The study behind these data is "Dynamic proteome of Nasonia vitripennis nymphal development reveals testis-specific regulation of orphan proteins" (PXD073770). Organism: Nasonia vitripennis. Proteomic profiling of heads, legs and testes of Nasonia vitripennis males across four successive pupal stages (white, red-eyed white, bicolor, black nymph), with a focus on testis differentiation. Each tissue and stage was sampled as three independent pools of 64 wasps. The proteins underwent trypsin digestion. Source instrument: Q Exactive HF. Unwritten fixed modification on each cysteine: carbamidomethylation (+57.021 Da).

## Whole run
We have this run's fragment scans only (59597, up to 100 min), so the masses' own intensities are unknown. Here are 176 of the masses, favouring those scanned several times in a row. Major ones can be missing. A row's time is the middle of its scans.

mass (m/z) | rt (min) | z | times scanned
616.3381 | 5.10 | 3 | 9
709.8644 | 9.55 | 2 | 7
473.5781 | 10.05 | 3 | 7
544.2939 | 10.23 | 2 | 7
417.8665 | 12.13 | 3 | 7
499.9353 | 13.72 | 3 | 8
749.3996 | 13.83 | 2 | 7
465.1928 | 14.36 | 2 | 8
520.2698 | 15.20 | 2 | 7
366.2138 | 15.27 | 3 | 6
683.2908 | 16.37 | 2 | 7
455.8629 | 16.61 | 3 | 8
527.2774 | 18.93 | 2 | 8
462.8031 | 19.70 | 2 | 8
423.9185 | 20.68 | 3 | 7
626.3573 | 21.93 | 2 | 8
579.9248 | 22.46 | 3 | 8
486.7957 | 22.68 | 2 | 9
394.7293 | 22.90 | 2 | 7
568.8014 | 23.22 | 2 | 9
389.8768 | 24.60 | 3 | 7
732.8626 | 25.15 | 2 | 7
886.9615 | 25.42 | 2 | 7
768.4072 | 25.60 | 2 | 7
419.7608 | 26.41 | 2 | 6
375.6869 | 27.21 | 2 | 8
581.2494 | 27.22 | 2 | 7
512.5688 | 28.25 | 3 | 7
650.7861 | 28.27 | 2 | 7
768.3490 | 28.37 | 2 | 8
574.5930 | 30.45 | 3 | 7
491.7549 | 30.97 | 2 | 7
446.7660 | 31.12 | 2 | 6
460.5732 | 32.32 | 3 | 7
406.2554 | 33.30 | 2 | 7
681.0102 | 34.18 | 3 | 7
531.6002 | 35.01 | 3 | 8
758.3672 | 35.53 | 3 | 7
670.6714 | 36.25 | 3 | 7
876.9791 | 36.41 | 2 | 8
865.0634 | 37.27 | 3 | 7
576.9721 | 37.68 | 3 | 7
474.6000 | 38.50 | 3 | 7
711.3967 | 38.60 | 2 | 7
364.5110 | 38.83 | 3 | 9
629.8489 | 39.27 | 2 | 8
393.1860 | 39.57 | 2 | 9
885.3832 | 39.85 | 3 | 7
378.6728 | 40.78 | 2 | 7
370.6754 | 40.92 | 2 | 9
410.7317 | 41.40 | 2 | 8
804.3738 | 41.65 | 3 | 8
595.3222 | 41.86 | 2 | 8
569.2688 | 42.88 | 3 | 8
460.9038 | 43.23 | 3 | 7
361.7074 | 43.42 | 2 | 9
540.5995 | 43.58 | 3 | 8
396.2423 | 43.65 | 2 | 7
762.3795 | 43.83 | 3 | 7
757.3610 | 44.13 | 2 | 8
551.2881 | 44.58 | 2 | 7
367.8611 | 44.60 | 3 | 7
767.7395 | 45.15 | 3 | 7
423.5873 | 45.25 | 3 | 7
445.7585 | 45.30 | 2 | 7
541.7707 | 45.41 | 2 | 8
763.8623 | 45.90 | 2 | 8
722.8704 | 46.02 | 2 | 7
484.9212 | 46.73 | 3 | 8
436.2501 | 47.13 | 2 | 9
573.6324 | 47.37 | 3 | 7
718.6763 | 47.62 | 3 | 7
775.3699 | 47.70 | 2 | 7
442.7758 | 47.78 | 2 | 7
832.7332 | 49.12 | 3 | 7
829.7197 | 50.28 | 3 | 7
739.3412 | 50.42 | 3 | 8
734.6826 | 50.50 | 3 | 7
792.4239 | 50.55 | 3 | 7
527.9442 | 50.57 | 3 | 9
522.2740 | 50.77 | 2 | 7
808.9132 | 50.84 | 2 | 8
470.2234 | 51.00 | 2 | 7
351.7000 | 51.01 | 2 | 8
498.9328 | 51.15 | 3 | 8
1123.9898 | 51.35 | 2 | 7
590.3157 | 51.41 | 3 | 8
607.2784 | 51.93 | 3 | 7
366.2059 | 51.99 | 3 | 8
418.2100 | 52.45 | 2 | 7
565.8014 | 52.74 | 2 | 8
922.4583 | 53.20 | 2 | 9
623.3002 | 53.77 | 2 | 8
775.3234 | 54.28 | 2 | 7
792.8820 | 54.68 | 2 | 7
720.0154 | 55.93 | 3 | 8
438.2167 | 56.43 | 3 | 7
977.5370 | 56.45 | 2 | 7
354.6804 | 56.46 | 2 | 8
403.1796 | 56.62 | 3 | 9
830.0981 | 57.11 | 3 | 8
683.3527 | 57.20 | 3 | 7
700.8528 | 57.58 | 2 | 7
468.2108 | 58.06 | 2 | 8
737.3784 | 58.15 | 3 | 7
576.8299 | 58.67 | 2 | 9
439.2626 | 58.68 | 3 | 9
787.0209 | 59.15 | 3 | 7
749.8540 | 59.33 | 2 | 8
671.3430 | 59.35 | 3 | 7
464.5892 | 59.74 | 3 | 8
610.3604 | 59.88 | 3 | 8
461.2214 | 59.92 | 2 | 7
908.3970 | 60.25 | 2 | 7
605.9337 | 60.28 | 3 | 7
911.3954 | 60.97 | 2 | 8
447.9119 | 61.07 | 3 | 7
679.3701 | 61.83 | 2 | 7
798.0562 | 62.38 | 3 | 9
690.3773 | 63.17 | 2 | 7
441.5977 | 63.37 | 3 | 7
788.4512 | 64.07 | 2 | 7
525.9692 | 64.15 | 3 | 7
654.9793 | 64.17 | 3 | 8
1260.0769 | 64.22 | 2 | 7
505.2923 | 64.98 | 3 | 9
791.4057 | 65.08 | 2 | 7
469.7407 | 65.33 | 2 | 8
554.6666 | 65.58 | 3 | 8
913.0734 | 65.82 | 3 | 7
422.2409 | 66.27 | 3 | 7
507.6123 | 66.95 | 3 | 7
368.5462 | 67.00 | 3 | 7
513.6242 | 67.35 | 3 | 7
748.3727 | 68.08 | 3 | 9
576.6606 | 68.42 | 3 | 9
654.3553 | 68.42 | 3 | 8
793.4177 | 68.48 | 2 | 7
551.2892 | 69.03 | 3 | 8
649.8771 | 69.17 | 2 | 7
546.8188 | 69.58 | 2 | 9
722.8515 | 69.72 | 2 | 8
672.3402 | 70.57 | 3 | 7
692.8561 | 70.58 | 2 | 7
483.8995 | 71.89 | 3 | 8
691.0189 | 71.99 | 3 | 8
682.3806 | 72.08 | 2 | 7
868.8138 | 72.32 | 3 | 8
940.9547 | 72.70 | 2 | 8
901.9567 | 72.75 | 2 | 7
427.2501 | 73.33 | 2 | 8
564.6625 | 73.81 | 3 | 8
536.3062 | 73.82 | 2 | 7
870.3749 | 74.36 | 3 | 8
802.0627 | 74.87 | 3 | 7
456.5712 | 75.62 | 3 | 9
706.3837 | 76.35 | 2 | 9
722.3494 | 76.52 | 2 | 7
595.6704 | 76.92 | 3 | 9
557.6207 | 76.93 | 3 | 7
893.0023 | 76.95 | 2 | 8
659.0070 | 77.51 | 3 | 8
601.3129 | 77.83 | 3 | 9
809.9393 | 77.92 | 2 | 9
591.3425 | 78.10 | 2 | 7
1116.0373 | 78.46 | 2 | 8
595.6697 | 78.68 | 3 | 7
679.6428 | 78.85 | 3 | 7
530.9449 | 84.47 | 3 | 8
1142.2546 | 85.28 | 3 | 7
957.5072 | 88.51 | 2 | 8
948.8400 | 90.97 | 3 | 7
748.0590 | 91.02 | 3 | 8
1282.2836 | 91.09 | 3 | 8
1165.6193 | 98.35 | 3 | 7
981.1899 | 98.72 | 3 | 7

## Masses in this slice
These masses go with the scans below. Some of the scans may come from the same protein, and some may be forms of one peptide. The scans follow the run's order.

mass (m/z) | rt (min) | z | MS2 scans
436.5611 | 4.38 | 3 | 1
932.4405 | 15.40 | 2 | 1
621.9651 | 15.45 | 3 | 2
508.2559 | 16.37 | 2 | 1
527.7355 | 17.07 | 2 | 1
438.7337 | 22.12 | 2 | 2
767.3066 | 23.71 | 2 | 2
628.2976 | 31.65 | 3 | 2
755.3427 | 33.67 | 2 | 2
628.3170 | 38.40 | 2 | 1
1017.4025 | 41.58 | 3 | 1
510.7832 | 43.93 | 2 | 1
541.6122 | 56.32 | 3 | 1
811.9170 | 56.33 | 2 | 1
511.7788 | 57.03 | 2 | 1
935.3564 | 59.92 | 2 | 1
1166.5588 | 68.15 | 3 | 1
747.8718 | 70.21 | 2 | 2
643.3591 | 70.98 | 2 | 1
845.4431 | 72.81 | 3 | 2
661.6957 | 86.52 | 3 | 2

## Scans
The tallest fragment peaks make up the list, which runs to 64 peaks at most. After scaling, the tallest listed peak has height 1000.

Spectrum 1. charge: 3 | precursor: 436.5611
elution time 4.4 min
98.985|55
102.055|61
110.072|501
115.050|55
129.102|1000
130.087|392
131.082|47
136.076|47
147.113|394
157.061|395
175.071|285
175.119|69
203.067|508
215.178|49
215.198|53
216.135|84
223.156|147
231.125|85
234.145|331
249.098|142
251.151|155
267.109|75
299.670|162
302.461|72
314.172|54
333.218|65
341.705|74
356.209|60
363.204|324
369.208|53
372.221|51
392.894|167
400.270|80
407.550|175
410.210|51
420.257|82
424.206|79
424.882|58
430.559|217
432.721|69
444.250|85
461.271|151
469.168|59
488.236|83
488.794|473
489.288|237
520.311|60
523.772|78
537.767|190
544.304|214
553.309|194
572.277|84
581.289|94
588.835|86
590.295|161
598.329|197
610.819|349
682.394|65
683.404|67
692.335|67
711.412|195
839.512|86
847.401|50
Annotation:
ion	m/z
immonium E	102.055
immonium H	110.072
y1-H2O	129.102
y1-NH3	130.087
y1	147.113
a2	175.071
b2	203.067
y2-H2O	216.135
int IH-CO	223.156
y2	234.145
int EH-H2O	249.098
int IH	251.151
int EH	267.109
y5 2+	299.670
y3	333.218
y6 2+	356.209
y9 3+	369.208
y10 3+	407.550
y7 2+	420.257
b7 2+	424.206
precursor-H2O 3+	430.559
y4-NH3	444.250
y4	461.271
b4	469.168
b8 2+	488.236
y8 2+	488.794
b9 2+	537.767
y9-H2O 2+	544.304
y9 2+	553.309
b10-H2O 2+	572.277
b10 2+	581.289
y5	598.329
y10 2+	610.819
b6-H2O	692.335
y6	711.412
y7	839.512
b7	847.401
Top hit: SDEHKIHQVSK, 0.99
From: Proteasome subunit beta (100116234, A0A7M7GBC3)

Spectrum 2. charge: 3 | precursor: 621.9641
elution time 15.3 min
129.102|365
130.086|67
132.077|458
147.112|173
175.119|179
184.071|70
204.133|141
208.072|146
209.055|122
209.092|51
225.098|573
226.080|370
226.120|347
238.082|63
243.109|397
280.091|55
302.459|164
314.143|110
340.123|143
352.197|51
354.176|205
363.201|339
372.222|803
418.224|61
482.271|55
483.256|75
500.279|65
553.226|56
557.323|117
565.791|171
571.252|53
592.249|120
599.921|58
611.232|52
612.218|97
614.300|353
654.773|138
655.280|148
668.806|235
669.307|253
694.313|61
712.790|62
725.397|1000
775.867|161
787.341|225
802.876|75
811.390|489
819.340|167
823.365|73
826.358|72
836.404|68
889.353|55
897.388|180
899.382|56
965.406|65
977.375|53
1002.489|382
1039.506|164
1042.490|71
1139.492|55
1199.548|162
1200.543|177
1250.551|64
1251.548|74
Annotation:
ion	m/z
y1-H2O	129.102
y1-NH3	130.086
y1	147.112
b2-H2O	225.098
b2-NH3	226.080
int QP	226.120
b2	243.109
b3	314.143
int TIH	352.197
int QPQ	354.176
y6 2+	363.201
y3	372.222
y4-H2O	482.271
y4-NH3	483.256
y4	500.279
y11 2+	668.806
y11 2+ M+1	669.307
y6	725.397
y13 2+	775.867
y14-NH3 2+	802.876
y14 2+	811.390
y9	1039.506
b10	1139.492
y10	1199.548
y10 M+1	1200.543
Top hit: NQATIHCGEQPQQPQK, 0.99
From: Sulfatase N-terminal domain-containing protein (A0A7M7G7R7)

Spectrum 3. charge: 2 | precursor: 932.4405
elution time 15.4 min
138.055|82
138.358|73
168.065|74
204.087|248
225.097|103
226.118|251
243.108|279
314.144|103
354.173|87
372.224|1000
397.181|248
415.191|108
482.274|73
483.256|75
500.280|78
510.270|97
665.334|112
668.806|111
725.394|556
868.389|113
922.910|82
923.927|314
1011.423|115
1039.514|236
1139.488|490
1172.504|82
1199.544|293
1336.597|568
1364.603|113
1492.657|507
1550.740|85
Same neutral mass as scan 2, in a different charge state and at about the same time. Recurring here: scan 2's b3, b10, y3, y4, y6, y9, y10 and y11 2+.
Annotation:
ion	m/z
b2-H2O	225.097
int QP	226.118
b2	243.108
b3	314.144
int QPQ	354.173
y3	372.224
b4-H2O	397.181
b4	415.191
y4-H2O	482.274
y4-NH3	483.256
y4	500.280
b5-H2O	510.270
b6	665.334
y11 2+	668.806
y6	725.394
precursor-NH3 2+	923.927
b9	1011.423
y9	1039.514
b10	1139.488
y10	1199.544
y11	1336.597
b12	1364.603
b13	1492.657
y13	1550.740
Top hit: NQATIHCGEQPQQPQK, 0.99
From: Sulfatase N-terminal domain-containing protein (A0A7M7G7R7)

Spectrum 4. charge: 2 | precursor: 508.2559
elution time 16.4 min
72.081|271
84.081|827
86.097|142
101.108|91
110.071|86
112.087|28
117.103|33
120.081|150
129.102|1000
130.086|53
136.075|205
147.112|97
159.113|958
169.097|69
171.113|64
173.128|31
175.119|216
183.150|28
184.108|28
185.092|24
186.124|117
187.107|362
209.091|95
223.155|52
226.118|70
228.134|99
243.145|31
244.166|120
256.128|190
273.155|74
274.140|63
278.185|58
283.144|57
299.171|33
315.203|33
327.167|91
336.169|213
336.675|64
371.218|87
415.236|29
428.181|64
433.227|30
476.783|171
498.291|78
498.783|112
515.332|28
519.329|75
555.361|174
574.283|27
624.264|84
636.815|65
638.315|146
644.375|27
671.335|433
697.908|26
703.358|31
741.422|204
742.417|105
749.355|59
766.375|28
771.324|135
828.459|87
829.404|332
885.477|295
Annotation:
ion	m/z
immonium V	72.081
immonium K-NH3	84.081
immonium K	101.108
y1-H2O	129.102
y1-NH3	130.086
y1	147.112
a2	159.113
b2-H2O	169.097
b2	187.107
y2	244.166
b3-H2O	256.128
b3	274.140
y3	315.203
b4-H2O	327.167
y7 2+	336.169
y6	574.283
y7	671.335
y9	829.404
Top hit: SVSAPSGDAPK, 0.99
From: Dihydrolipoamide acetyltransferase component of pyruvate dehydrogenase complex (A0A7M7IP70)
Likely co-fragmented peptide: KGSPEQVLR/2 at m/z 507.29, with y1 175.119, b2 186.124, b3 273.155, y4 515.332, y5 644.375, y6 741.422, y7 828.459, y8 885.477

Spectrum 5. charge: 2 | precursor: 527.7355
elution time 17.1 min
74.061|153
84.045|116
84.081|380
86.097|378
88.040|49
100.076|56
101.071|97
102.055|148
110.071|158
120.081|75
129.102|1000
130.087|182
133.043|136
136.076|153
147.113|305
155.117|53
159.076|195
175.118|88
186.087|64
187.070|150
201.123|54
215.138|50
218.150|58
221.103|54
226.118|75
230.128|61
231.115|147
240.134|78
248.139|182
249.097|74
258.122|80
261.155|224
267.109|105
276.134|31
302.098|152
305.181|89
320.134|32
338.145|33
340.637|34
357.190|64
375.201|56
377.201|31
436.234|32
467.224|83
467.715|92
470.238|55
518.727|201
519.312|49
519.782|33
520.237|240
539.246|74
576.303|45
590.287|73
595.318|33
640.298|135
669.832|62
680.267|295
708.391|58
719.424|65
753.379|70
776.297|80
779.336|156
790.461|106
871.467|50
Annotation:
ion	m/z
immonium Q-NH3	84.045
immonium K-NH3	84.081
immonium D	88.040
a1	101.071
immonium F	120.081
y1-H2O	129.102
y1-NH3	130.087
immonium C(cam)	133.043
y1	147.113
a2	248.139
b2-H2O	258.122
y2	261.155
b2	276.134
y6 2+	340.637
b3-H2O	357.190
b3	375.201
precursor-H2O 2+	518.727
y5	520.237
y6	680.267
b7-H2O	776.297
y7	779.336
Top hit: QFVCGSDNK, 0.98
From: Kazal-like domain-containing protein (100118593, A0A7M7HE12)

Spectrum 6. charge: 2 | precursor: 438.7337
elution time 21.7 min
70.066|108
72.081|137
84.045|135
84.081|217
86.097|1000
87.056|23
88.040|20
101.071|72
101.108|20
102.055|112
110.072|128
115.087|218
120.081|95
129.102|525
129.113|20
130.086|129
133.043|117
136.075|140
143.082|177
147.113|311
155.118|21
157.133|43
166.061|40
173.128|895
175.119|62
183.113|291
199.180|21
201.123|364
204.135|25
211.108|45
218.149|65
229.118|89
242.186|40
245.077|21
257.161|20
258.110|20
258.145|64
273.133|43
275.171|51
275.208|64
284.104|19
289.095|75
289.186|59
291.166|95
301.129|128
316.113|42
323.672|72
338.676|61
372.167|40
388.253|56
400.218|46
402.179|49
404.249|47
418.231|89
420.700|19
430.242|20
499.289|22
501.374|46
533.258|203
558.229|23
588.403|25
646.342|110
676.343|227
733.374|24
Annotation:
ion	m/z
immonium Q-NH3	84.045
immonium K-NH3	84.081
immonium L/I	86.097
immonium Q	101.071
immonium K	101.108
y1-H2O	129.102
y1-NH3	130.086
immonium C(cam)	133.043
y1	147.113
a2	173.128
b2-H2O	183.113
b2	201.123
y2-H2O	257.161
y2-NH3	258.145
y2	275.171
int CQ	289.095
y5 2+	338.676
y3	388.253
int LCQ	402.179
y4-NH3	499.289
y5	676.343
Top hit: SLCQLQK, 0.95
From: Kazal-like domain-containing protein (100118593, A0A7M7HE12)
Likely co-fragmented peptide: AADDVISGK/2 at m/z 438.23, with b2 143.082, y2 204.135, b3 258.110, y3 291.166, y4 404.249, y7 733.374

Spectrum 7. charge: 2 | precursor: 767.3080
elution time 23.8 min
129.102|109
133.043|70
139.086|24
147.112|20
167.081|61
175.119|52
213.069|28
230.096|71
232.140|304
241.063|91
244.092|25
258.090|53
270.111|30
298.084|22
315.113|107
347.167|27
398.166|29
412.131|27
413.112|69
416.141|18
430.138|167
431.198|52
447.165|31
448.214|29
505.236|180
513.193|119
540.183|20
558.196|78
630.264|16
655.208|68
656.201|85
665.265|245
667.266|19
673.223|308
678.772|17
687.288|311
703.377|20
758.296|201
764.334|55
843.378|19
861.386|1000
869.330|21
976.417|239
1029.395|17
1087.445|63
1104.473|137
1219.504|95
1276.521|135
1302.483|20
Annotation:
ion	m/z
a1	133.043
y1	175.119
a2	230.096
y2	232.140
int DQ	244.092
b2	258.090
int PGD	270.111
b3	315.113
y3	347.167
int PGDQ	398.166
b4-H2O	412.131
int GDQD	416.141
b4	430.138
y8 2+	431.198
y4	448.214
y5	505.236
int PGDQD	513.193
b5-H2O	540.183
b5	558.196
b6-H2O	655.208
b6-NH3	656.201
y6	665.265
b6	673.223
y13-NH3 2+	678.772
y13 2+	687.288
precursor-H2O 2+	758.296
y7	764.334
y8-H2O	843.378
y8	861.386
y9	976.417
y10-NH3	1087.445
y10	1104.473
y11	1219.504
y12	1276.521
Top hit: CPGDQDPVCGTDGR, 0.99
From: Kazal-like domain-containing protein (100118593, A0A7M7HE12)

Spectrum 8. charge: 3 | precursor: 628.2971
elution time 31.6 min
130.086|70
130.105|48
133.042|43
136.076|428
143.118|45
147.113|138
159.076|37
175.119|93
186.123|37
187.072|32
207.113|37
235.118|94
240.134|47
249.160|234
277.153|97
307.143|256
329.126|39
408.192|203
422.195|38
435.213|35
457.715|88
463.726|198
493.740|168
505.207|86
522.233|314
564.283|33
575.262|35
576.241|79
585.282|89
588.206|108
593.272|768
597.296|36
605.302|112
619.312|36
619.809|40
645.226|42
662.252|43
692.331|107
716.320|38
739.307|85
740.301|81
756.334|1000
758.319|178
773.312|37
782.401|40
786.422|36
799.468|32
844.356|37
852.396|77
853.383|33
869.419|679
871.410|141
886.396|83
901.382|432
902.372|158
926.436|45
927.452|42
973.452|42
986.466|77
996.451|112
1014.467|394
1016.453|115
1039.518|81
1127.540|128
Annotation:
ion	m/z
y1-NH3	130.086
immonium C(cam)	133.042
immonium Y	136.076
y1	147.113
b3-NH3	240.134
int LY-CO	249.160
int LY	277.153
y2	307.143
int PAC	329.126
y3	408.192
y7 2+	435.213
y4-NH3	505.207
y4	522.233
b12 2+	564.283
y5-H2O	575.262
y5-NH3	576.241
b6	585.282
int PACGSD	588.206
y5	593.272
y6-NH3	739.307
y6	756.334
b9	844.356
y7-NH3	852.396
y7	869.419
b10	901.382
a11	986.466
b11-H2O	996.451
b11	1014.467
y9	1039.518
b12	1127.540
Top hit: GAKPACGSDGILYANTCK, 0.99
From: Kazal-like domain-containing protein (100118593, A0A7M7HE12)

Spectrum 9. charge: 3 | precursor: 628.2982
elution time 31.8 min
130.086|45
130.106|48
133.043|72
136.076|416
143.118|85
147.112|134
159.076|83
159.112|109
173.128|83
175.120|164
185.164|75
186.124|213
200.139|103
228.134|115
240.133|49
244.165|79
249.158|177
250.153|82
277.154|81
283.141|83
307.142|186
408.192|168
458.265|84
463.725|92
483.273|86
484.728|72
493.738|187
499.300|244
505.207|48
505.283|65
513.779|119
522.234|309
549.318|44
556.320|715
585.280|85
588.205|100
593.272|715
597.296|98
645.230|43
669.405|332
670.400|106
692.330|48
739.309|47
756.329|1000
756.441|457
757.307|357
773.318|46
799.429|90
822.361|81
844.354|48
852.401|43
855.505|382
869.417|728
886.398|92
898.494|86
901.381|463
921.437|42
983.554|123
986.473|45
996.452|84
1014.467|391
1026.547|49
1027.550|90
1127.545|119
The same precursor as scan 8 and at about the same time. The peaks in common include that scan's b12, y1, y2, y3, y4, y5, y6 and y7.
Annotation:
ion	m/z
y1-NH3	130.086
immonium C(cam)	133.043
immonium Y	136.076
y1	147.112
int AK	200.139
b3-NH3	240.133
int LY-CO	249.158
int LY	277.154
y2	307.142
y3	408.192
y4-NH3	505.207
y4	522.234
b6	585.280
int PACGSD	588.205
y5	593.272
y6-NH3	739.309
y6	756.329
b9	844.354
y7	869.417
b10	901.381
a11	986.473
b11-H2O	996.452
b11	1014.467
b12	1127.545
Top hit: GAKPACGSDGILYANTCK, 0.99
From: Kazal-like domain-containing protein (100118593, A0A7M7HE12)
Likely co-fragmented peptide: GKVQKEEVQVSLGPQVR/3 at m/z 627.69, with y1 175.120, b2 186.124, y4 499.300, y5 556.320, y6 669.405, b7 799.429, y8 855.505, b8 898.494

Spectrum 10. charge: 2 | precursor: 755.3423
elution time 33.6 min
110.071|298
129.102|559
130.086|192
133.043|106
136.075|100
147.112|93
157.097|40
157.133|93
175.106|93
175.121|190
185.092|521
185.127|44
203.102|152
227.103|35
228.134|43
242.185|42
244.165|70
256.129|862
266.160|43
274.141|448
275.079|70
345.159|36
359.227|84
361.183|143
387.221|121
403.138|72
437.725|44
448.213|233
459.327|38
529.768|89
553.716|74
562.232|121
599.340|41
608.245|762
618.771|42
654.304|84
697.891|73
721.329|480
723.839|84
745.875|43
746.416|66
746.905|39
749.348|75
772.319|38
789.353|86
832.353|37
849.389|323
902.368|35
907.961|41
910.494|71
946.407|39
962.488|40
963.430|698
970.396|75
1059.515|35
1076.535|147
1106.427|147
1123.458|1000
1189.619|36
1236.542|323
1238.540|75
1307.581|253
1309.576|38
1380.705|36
Annotation:
ion	m/z
immonium C(cam)	133.043
int AL-CO	157.133
a2	175.106
y1	175.121
b2-H2O	185.092
int AL	185.127
b2	203.102
b3-H2O	256.129
b3	274.141
int CN	275.079
int ALC	345.159
a4	359.227
y3	361.183
b4	387.221
int CNQ	403.138
y4	448.213
y9-NH3 2+	553.716
y9 2+	562.232
y5	608.245
y10 2+	618.771
y6	721.329
b7-NH3	772.319
b7	789.353
y7-NH3	832.353
y7	849.389
y8-NH3	946.407
y8	963.430
y9-NH3	1106.427
y9	1123.458
y10	1236.542
y11	1307.581
Top hit: TTALCNQICSGER, 0.99
From: Kazal-like domain-containing protein (100118593, A0A7M7HE12)

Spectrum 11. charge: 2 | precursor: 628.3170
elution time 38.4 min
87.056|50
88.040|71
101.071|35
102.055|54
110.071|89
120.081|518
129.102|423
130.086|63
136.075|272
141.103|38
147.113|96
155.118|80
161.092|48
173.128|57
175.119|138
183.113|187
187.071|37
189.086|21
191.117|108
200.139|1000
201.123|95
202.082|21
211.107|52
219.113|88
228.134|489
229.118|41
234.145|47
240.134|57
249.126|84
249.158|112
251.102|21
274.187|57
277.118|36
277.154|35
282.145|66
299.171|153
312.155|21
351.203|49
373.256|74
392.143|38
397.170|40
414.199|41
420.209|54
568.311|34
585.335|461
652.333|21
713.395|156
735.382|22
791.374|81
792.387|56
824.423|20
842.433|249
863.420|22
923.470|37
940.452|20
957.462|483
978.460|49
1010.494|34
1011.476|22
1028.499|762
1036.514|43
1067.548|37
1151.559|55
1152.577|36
Annotation:
ion	m/z
a1	87.056
immonium D	88.040
immonium Q	101.071
immonium E	102.055
y1	175.119
int AD	187.071
a2	200.139
b2-NH3	211.107
b2	228.134
y2	274.187
b3-NH3	282.145
b3	299.171
int PDV	312.155
y3	373.256
b4-NH3	397.170
b4	414.199
y5-NH3	568.311
y5	585.335
y6	713.395
y7-H2O	824.423
y7	842.433
y8	957.462
y9-H2O	1010.494
y9-NH3	1011.476
y9	1028.499
Top hit: NLADEQPDVVR, 0.99
From: Sulfatase N-terminal domain-containing protein (A0A7M7G7R7)

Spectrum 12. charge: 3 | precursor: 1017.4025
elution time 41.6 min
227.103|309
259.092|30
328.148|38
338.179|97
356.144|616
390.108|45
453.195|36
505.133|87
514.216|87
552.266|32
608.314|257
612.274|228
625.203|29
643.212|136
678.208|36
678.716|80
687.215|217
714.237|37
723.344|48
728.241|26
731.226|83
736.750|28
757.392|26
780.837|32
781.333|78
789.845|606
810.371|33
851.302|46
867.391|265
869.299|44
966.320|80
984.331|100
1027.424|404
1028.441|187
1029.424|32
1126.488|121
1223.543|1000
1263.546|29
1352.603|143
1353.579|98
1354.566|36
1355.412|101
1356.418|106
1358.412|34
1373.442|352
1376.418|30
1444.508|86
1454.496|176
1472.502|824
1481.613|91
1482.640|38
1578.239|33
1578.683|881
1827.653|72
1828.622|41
Annotation:
ion	m/z
int PE	227.103
int EE	259.092
y2	338.179
int PEE	356.144
int DCN	390.108
int PEEP	453.195
int DCND	505.133
y9 2+	514.216
int PEEPV	552.266
y5	608.314
y11 2+	612.274
b5-H2O	625.203
b5	643.212
b11-H2O 2+	678.208
b11-NH3 2+	678.716
b11 2+	687.215
y6	723.344
b12-NH3 2+	728.241
int PEDCND	731.226
b12 2+	736.750
y14-H2O 2+	780.837
y14-NH3 2+	781.333
y14 2+	789.845
y7	810.371
b7-H2O	851.302
y8	867.391
b7	869.299
b8-H2O	966.320
b8	984.331
y9	1027.424
y10	1126.488
y11	1223.543
y12	1352.603
b11-H2O	1355.412
b11-NH3	1356.418
b11	1373.442
a12	1444.508
b12-H2O	1454.496
b12	1472.502
y13	1481.613
y14	1578.683
b15	1827.653
Top hit: ESEHCPEDCNDVPEEPVCGSDGNVYR, 0.99
From: Kazal-like domain-containing protein (100118593, A0A7M7HE12)

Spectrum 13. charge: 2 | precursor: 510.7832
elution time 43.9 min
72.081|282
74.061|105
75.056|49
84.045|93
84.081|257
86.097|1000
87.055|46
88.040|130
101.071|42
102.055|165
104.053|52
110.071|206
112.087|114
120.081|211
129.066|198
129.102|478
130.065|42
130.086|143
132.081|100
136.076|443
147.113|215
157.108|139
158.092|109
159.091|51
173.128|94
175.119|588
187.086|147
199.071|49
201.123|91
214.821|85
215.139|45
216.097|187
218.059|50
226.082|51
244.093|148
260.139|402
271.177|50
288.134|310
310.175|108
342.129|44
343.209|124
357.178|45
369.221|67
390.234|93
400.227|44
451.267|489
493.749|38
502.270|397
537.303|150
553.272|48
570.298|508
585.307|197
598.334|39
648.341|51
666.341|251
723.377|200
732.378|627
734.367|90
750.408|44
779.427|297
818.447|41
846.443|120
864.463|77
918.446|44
Annotation:
ion	m/z
immonium L/I	86.097
immonium N	87.055
immonium D	88.040
immonium R-NH3	112.087
immonium Y	136.076
y1-H2O	157.108
y1-NH3	158.092
y1	175.119
y2-NH3	271.177
y3	451.267
precursor-NH3 2+	502.270
b5-NH3	553.272
b5	570.298
y6	750.408
a7	818.447
b7	846.443
y7	864.463
Top hit: RNLADYLR, 0.98
From: Proteasome subunit beta (100116234, A0A7M7GBC3)
Likely co-fragmented peptide: NELEFSGVK/2 at m/z 511.76, with y1 147.113, b2 244.093, b3 357.178, y4 390.234, y5 537.303, y6 666.341, y7 779.427

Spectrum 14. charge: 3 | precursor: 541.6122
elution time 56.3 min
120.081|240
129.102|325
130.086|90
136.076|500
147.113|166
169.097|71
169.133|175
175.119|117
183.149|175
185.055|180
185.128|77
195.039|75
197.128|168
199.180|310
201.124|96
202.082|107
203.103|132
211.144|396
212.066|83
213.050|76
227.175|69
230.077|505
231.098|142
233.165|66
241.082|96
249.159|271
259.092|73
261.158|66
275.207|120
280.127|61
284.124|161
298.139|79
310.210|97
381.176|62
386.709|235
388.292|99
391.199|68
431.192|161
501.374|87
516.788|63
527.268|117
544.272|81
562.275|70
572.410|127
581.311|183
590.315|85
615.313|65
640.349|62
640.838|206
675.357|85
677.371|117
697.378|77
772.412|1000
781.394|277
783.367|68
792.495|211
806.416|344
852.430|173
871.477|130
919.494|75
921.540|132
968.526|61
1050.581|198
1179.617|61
Annotation:
ion	m/z
y1-H2O	129.102
y1-NH3	130.086
immonium Y	136.076
y1	147.113
a2	202.082
b2-H2O	212.066
b2-NH3	213.050
b2	230.077
y2	275.207
y3	388.292
y4	501.374
y9-H2O 2+	516.788
y5	572.410
y10-H2O 2+	581.311
y10 2+	590.315
y11 2+	640.838
y12 2+	697.378
y7	792.495
y8	921.540
y9	1050.581
y10	1179.617
Top hit: DNLTEEEGYALLKK, 0.99
From: Proteasome subunit beta (100116234, A0A7M7GBC3)

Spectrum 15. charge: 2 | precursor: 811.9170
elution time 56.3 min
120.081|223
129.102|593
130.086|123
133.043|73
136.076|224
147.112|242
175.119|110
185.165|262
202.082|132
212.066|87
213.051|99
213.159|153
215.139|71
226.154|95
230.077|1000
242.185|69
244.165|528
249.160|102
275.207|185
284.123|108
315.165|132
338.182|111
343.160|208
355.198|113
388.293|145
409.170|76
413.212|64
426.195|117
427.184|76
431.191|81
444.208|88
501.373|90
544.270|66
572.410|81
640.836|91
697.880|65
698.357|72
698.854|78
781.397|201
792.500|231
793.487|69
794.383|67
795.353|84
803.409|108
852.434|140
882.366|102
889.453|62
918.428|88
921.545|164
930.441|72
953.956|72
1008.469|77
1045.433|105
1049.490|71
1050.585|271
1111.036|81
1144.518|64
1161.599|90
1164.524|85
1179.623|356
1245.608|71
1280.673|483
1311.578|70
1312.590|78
The same neutral mass as scan 14, at another charge and at about the same time. The peaks in common include scan 14's y3, y4, y5, y7, y8, y9, y10 and y11 2+.
Annotation:
ion	m/z
y1-H2O	129.102
y1-NH3	130.086
immonium Y	136.076
y1	147.112
a2	202.082
b2-H2O	212.066
b2-NH3	213.051
int LT	215.139
b2	230.077
int LK	242.185
y2	275.207
a3	315.165
b3	343.160
y3	388.293
b4-H2O	426.195
b4-NH3	427.184
b4	444.208
y4	501.373
y5	572.410
y11 2+	640.836
y7	792.500
precursor-NH3 2+	803.409
y8	921.545
y9	1050.585
y10-H2O	1161.599
y10	1179.623
y11	1280.673
Top hit: DNLTEEEGYALLKK, 0.99
From: Proteasome subunit beta (100116234, A0A7M7GBC3)

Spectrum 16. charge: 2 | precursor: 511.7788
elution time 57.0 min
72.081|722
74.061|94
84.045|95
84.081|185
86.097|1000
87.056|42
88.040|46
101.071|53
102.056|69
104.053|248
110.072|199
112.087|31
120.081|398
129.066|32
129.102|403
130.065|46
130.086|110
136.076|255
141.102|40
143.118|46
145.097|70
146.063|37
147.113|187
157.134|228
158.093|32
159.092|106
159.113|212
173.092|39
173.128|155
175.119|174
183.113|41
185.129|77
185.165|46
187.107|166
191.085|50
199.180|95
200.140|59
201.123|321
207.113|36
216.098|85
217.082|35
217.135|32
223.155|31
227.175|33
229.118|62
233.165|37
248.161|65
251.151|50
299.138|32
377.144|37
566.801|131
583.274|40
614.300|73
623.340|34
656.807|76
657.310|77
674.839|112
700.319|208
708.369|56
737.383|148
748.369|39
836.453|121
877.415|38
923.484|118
Annotation:
ion	m/z
immonium V	72.081
immonium T	74.061
immonium K-NH3	84.081
immonium L/I	86.097
immonium N	87.056
immonium D	88.040
immonium F	120.081
y1-H2O	129.102
y1-NH3	130.086
y1	147.113
a2	159.113
b2	187.107
y2	248.161
int NDF	377.144
y5	623.340
y6	737.383
y7	836.453
y8	923.484
Top hit: VSVNDFITK, 0.99
From: Dihydrolipoamide acetyltransferase component of pyruvate dehydrogenase complex (A0A7M7IP70)

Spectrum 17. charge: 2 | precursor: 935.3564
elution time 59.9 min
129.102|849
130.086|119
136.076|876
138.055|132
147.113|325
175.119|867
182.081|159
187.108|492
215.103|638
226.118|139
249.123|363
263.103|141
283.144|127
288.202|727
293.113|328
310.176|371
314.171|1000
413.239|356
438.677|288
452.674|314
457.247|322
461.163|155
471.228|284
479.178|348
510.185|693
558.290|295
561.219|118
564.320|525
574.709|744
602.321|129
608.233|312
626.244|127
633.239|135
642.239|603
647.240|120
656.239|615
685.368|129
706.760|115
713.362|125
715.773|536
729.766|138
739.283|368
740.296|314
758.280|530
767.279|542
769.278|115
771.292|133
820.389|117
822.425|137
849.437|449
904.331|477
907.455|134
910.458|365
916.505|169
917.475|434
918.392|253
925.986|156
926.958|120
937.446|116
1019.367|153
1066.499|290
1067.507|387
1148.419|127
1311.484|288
Annotation: no ion series assigned
Top hit: unidentified

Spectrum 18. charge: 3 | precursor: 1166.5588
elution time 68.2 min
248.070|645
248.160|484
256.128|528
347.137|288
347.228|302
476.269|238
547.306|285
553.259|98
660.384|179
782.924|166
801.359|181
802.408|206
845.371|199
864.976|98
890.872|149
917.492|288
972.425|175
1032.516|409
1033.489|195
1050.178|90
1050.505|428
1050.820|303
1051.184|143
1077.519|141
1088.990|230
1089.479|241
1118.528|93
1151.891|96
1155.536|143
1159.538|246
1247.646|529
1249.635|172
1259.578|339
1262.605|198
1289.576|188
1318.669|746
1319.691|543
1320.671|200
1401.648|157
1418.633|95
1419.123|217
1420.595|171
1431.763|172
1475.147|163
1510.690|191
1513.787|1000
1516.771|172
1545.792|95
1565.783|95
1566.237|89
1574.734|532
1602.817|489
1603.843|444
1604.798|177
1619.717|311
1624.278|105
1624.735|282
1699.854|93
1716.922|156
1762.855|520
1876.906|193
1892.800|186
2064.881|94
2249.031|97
Annotation: no ion series assigned
Top hit: unidentified

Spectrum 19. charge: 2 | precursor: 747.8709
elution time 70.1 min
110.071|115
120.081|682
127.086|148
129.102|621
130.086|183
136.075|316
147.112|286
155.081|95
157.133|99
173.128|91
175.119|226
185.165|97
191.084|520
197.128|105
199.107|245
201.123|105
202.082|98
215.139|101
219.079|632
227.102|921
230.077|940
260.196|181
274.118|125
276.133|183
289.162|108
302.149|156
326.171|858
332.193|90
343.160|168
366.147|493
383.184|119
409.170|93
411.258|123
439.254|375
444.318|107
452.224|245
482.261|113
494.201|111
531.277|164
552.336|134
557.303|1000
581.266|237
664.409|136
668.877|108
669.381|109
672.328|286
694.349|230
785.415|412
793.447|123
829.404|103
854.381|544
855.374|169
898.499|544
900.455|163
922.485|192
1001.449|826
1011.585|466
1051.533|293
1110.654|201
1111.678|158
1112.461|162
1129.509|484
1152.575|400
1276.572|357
Relative to scan 14, the neutral mass is about 128.09 Da lighter. The peaks in common include that scan's b2 and y1. Shifted by that mass: scan 14's y5 to 444.318 (y4 here), y8 to 793.447 (y7 here), y9 to 922.485 (y8 here), y10 to 1051.533 (y9 here).
Annotation:
ion	m/z
y1-H2O	129.102
y1-NH3	130.086
immonium Y	136.075
y1	147.112
a2	202.082
b2	230.077
y2	260.196
b3	343.160
y4	444.318
y7	793.447
y8	922.485
y9	1051.533
y10	1152.575
Top hit: DNLTEEEGYALLK, 0.99
From: Proteasome subunit beta (100116234, A0A7M7GBC3)
Likely co-fragmented peptide: M(+15.99)AFQFCLEYNR/2 at m/z 747.83, with y1 175.119, b2 219.079, y2 289.162, b3 366.147, y3 452.224, y4 581.266, y5 694.349, y6 854.381, y7 1001.449, y8 1129.509, y9 1276.572

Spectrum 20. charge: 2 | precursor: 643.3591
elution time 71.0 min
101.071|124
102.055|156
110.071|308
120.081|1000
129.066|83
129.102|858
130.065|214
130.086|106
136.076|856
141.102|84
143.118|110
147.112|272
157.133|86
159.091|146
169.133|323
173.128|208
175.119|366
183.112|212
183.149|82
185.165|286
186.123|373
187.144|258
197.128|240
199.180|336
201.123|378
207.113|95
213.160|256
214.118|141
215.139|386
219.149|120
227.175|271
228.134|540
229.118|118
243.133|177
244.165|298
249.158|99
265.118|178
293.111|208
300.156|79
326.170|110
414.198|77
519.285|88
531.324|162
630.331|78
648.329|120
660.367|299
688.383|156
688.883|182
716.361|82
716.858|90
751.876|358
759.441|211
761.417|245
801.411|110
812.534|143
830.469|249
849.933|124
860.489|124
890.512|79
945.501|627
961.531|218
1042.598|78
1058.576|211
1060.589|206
Annotation:
ion	m/z
a2	101.071
immonium E	102.055
b2	129.066
y1	175.119
b3	228.134
y5	531.324
y6	660.367
y7	759.441
y8	830.469
y9	945.501
y10	1058.576
Top hit: GAVIDAVEAATLR, 0.99
From: Pyrroline-5-carboxylate reductase (P5CR, A0A7M7QA56)

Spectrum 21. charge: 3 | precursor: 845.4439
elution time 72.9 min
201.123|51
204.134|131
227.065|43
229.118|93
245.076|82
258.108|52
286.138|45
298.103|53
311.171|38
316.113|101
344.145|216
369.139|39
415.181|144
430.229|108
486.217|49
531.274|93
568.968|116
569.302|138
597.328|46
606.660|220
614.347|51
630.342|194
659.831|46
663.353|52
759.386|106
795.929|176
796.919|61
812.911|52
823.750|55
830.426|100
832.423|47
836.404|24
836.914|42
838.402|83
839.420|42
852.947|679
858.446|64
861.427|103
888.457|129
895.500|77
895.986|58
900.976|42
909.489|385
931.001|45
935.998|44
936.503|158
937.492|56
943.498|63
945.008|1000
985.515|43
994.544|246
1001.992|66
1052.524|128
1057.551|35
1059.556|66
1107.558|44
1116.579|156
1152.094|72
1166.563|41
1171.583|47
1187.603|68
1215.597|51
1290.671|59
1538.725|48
Annotation:
ion	m/z
b2	201.123
int ED-H2O	227.065
int DL	229.118
int ED	245.076
int DAA	258.108
int DGI	286.138
int EDA-H2O	298.103
int EDA	316.113
int VED	344.145
int AVED	415.181
b6-NH3	597.328
b6	614.347
b15 2+	795.929
b8	830.426
b16 2+	852.947
b17-NH3 2+	900.976
b17 2+	909.489
b18-H2O 2+	935.998
b18-NH3 2+	936.503
b9	943.498
b18 2+	945.008
b19 2+	994.544
b21-H2O 2+	1107.558
b21 2+	1116.579
b22 2+	1152.094
b23 2+	1187.603
Top hit: ISKDGITDLPHITAQNLAVEDAAAA, 0.99
From: Proteasome subunit beta (100116234, A0A7M7GBC3)

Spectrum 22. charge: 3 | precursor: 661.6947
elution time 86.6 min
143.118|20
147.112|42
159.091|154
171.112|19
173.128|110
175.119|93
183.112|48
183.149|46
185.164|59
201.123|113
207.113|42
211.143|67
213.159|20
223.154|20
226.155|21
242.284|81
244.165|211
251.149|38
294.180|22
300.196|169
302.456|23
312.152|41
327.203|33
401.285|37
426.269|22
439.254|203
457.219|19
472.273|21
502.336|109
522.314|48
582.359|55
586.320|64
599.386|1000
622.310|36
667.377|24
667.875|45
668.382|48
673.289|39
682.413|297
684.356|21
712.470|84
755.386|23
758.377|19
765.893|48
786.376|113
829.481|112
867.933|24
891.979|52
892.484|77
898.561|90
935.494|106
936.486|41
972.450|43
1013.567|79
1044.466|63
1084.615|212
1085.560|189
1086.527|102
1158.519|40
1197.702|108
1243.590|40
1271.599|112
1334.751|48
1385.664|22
Annotation:
ion	m/z
immonium W	159.091
a2	173.128
y1	175.119
b2-H2O	183.112
int LP-CO	183.149
b2	201.123
int LP	211.143
int HI-CO	223.154
int HI	251.149
y5 2+	300.196
b3-H2O	312.152
y3	401.285
int ATFH	457.219
y4	502.336
y5-NH3	582.359
y5	599.386
y11 2+	667.875
y11 2+ M+1	668.382
y6	712.470
a7	758.377
b7	786.376
y15 2+	891.979
y15 2+ M+1	892.484
y7	898.561
y16 2+	935.494
y8	1013.567
y9	1084.615
y10	1197.702
b11	1271.599
y11	1334.751
Top hit: LSEATFHIADWLPTLLR, 0.99
From: Sulfatase N-terminal domain-containing protein (A0A7M7G7R7)
Likely co-fragmented peptide: IVNVEEACELFPLLDPK/3 at m/z 662.68, with y1 147.112, b2 213.159, y2 244.165, b3 327.203, b4 426.269, y4 472.273, y6 682.413, b6 684.356, y7 829.481, b9 1044.466

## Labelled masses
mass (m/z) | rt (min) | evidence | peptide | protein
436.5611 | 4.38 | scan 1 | SDEHKIHQVSK | Proteasome subunit beta (A0A7M7GBC3)
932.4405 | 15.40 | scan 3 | NQATIHCGEQPQQPQK | Sulfatase N-terminal domain-containing protein (A0A7M7G7R7)
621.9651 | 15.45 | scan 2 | NQATIHCGEQPQQPQK | Sulfatase N-terminal domain-containing protein (A0A7M7G7R7)
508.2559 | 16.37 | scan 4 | SVSAPSGDAPK | Dihydrolipoamide acetyltransferase component of pyruvate dehydrogenase complex (A0A7M7IP70)
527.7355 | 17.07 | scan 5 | QFVCGSDNK | Kazal-like domain-containing protein (A0A7M7HE12)
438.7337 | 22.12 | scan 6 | SLCQLQK | Kazal-like domain-containing protein (A0A7M7HE12)
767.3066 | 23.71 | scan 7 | CPGDQDPVCGTDGR | Kazal-like domain-containing protein (A0A7M7HE12)
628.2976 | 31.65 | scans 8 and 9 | GAKPACGSDGILYANTCK | Kazal-like domain-containing protein (A0A7M7HE12)
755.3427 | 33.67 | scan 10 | TTALCNQICSGER | Kazal-like domain-containing protein (A0A7M7HE12)
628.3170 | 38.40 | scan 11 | NLADEQPDVVR | Sulfatase N-terminal domain-containing protein (A0A7M7G7R7)
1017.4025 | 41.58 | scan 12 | ESEHCPEDCNDVPEEPVCGSDGNVYR | Kazal-like domain-containing protein (A0A7M7HE12)
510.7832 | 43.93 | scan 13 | RNLADYLR | Proteasome subunit beta (A0A7M7GBC3)
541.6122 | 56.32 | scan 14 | DNLTEEEGYALLKK | Proteasome subunit beta (A0A7M7GBC3)
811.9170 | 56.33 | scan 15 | DNLTEEEGYALLKK | Proteasome subunit beta (A0A7M7GBC3)
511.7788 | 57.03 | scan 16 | VSVNDFITK | Dihydrolipoamide acetyltransferase component of pyruvate dehydrogenase complex (A0A7M7IP70)
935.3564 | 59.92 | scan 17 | unknown | -
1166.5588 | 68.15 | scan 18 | unknown | -
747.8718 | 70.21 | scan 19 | DNLTEEEGYALLK | Proteasome subunit beta (A0A7M7GBC3)
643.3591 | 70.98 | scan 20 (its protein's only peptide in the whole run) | GAVIDAVEAATLR | P5CR (rests on one peptide)
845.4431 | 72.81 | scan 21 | ISKDGITDLPHITAQNLAVEDAAAA | Proteasome subunit beta (A0A7M7GBC3)
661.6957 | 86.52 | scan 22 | LSEATFHIADWLPTLLR | Sulfatase N-terminal domain-containing protein (A0A7M7G7R7)

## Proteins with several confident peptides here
- Scans 1, 13, 14, 15, 19 and 21: 5 peptides of Proteasome subunit beta (100116234, A0A7M7GBC3). These scans cover residues 30-40, 86-93, 149-162 and 183-207 of its 207 residues.
- Scans 2, 3, 11 and 22: 3 peptides of Sulfatase N-terminal domain-containing protein (A0A7M7G7R7). These scans cover residues 329-345, 452-467 and 489-499 of its 545 residues.
- Scans 4 and 16: 2 peptides of Dihydrolipoamide acetyltransferase component of pyruvate dehydrogenase complex (A0A7M7IP70). These scans cover residues 342-352 and 424-432 of its 603 residues.
- Scans 5, 6, 7, 8, 9, 10 and 12: 6 peptides of Kazal-like domain-containing protein (100118593, A0A7M7HE12). These scans cover residues 79-92, 184-201, 336-368 and 385-406 of its 496 residues.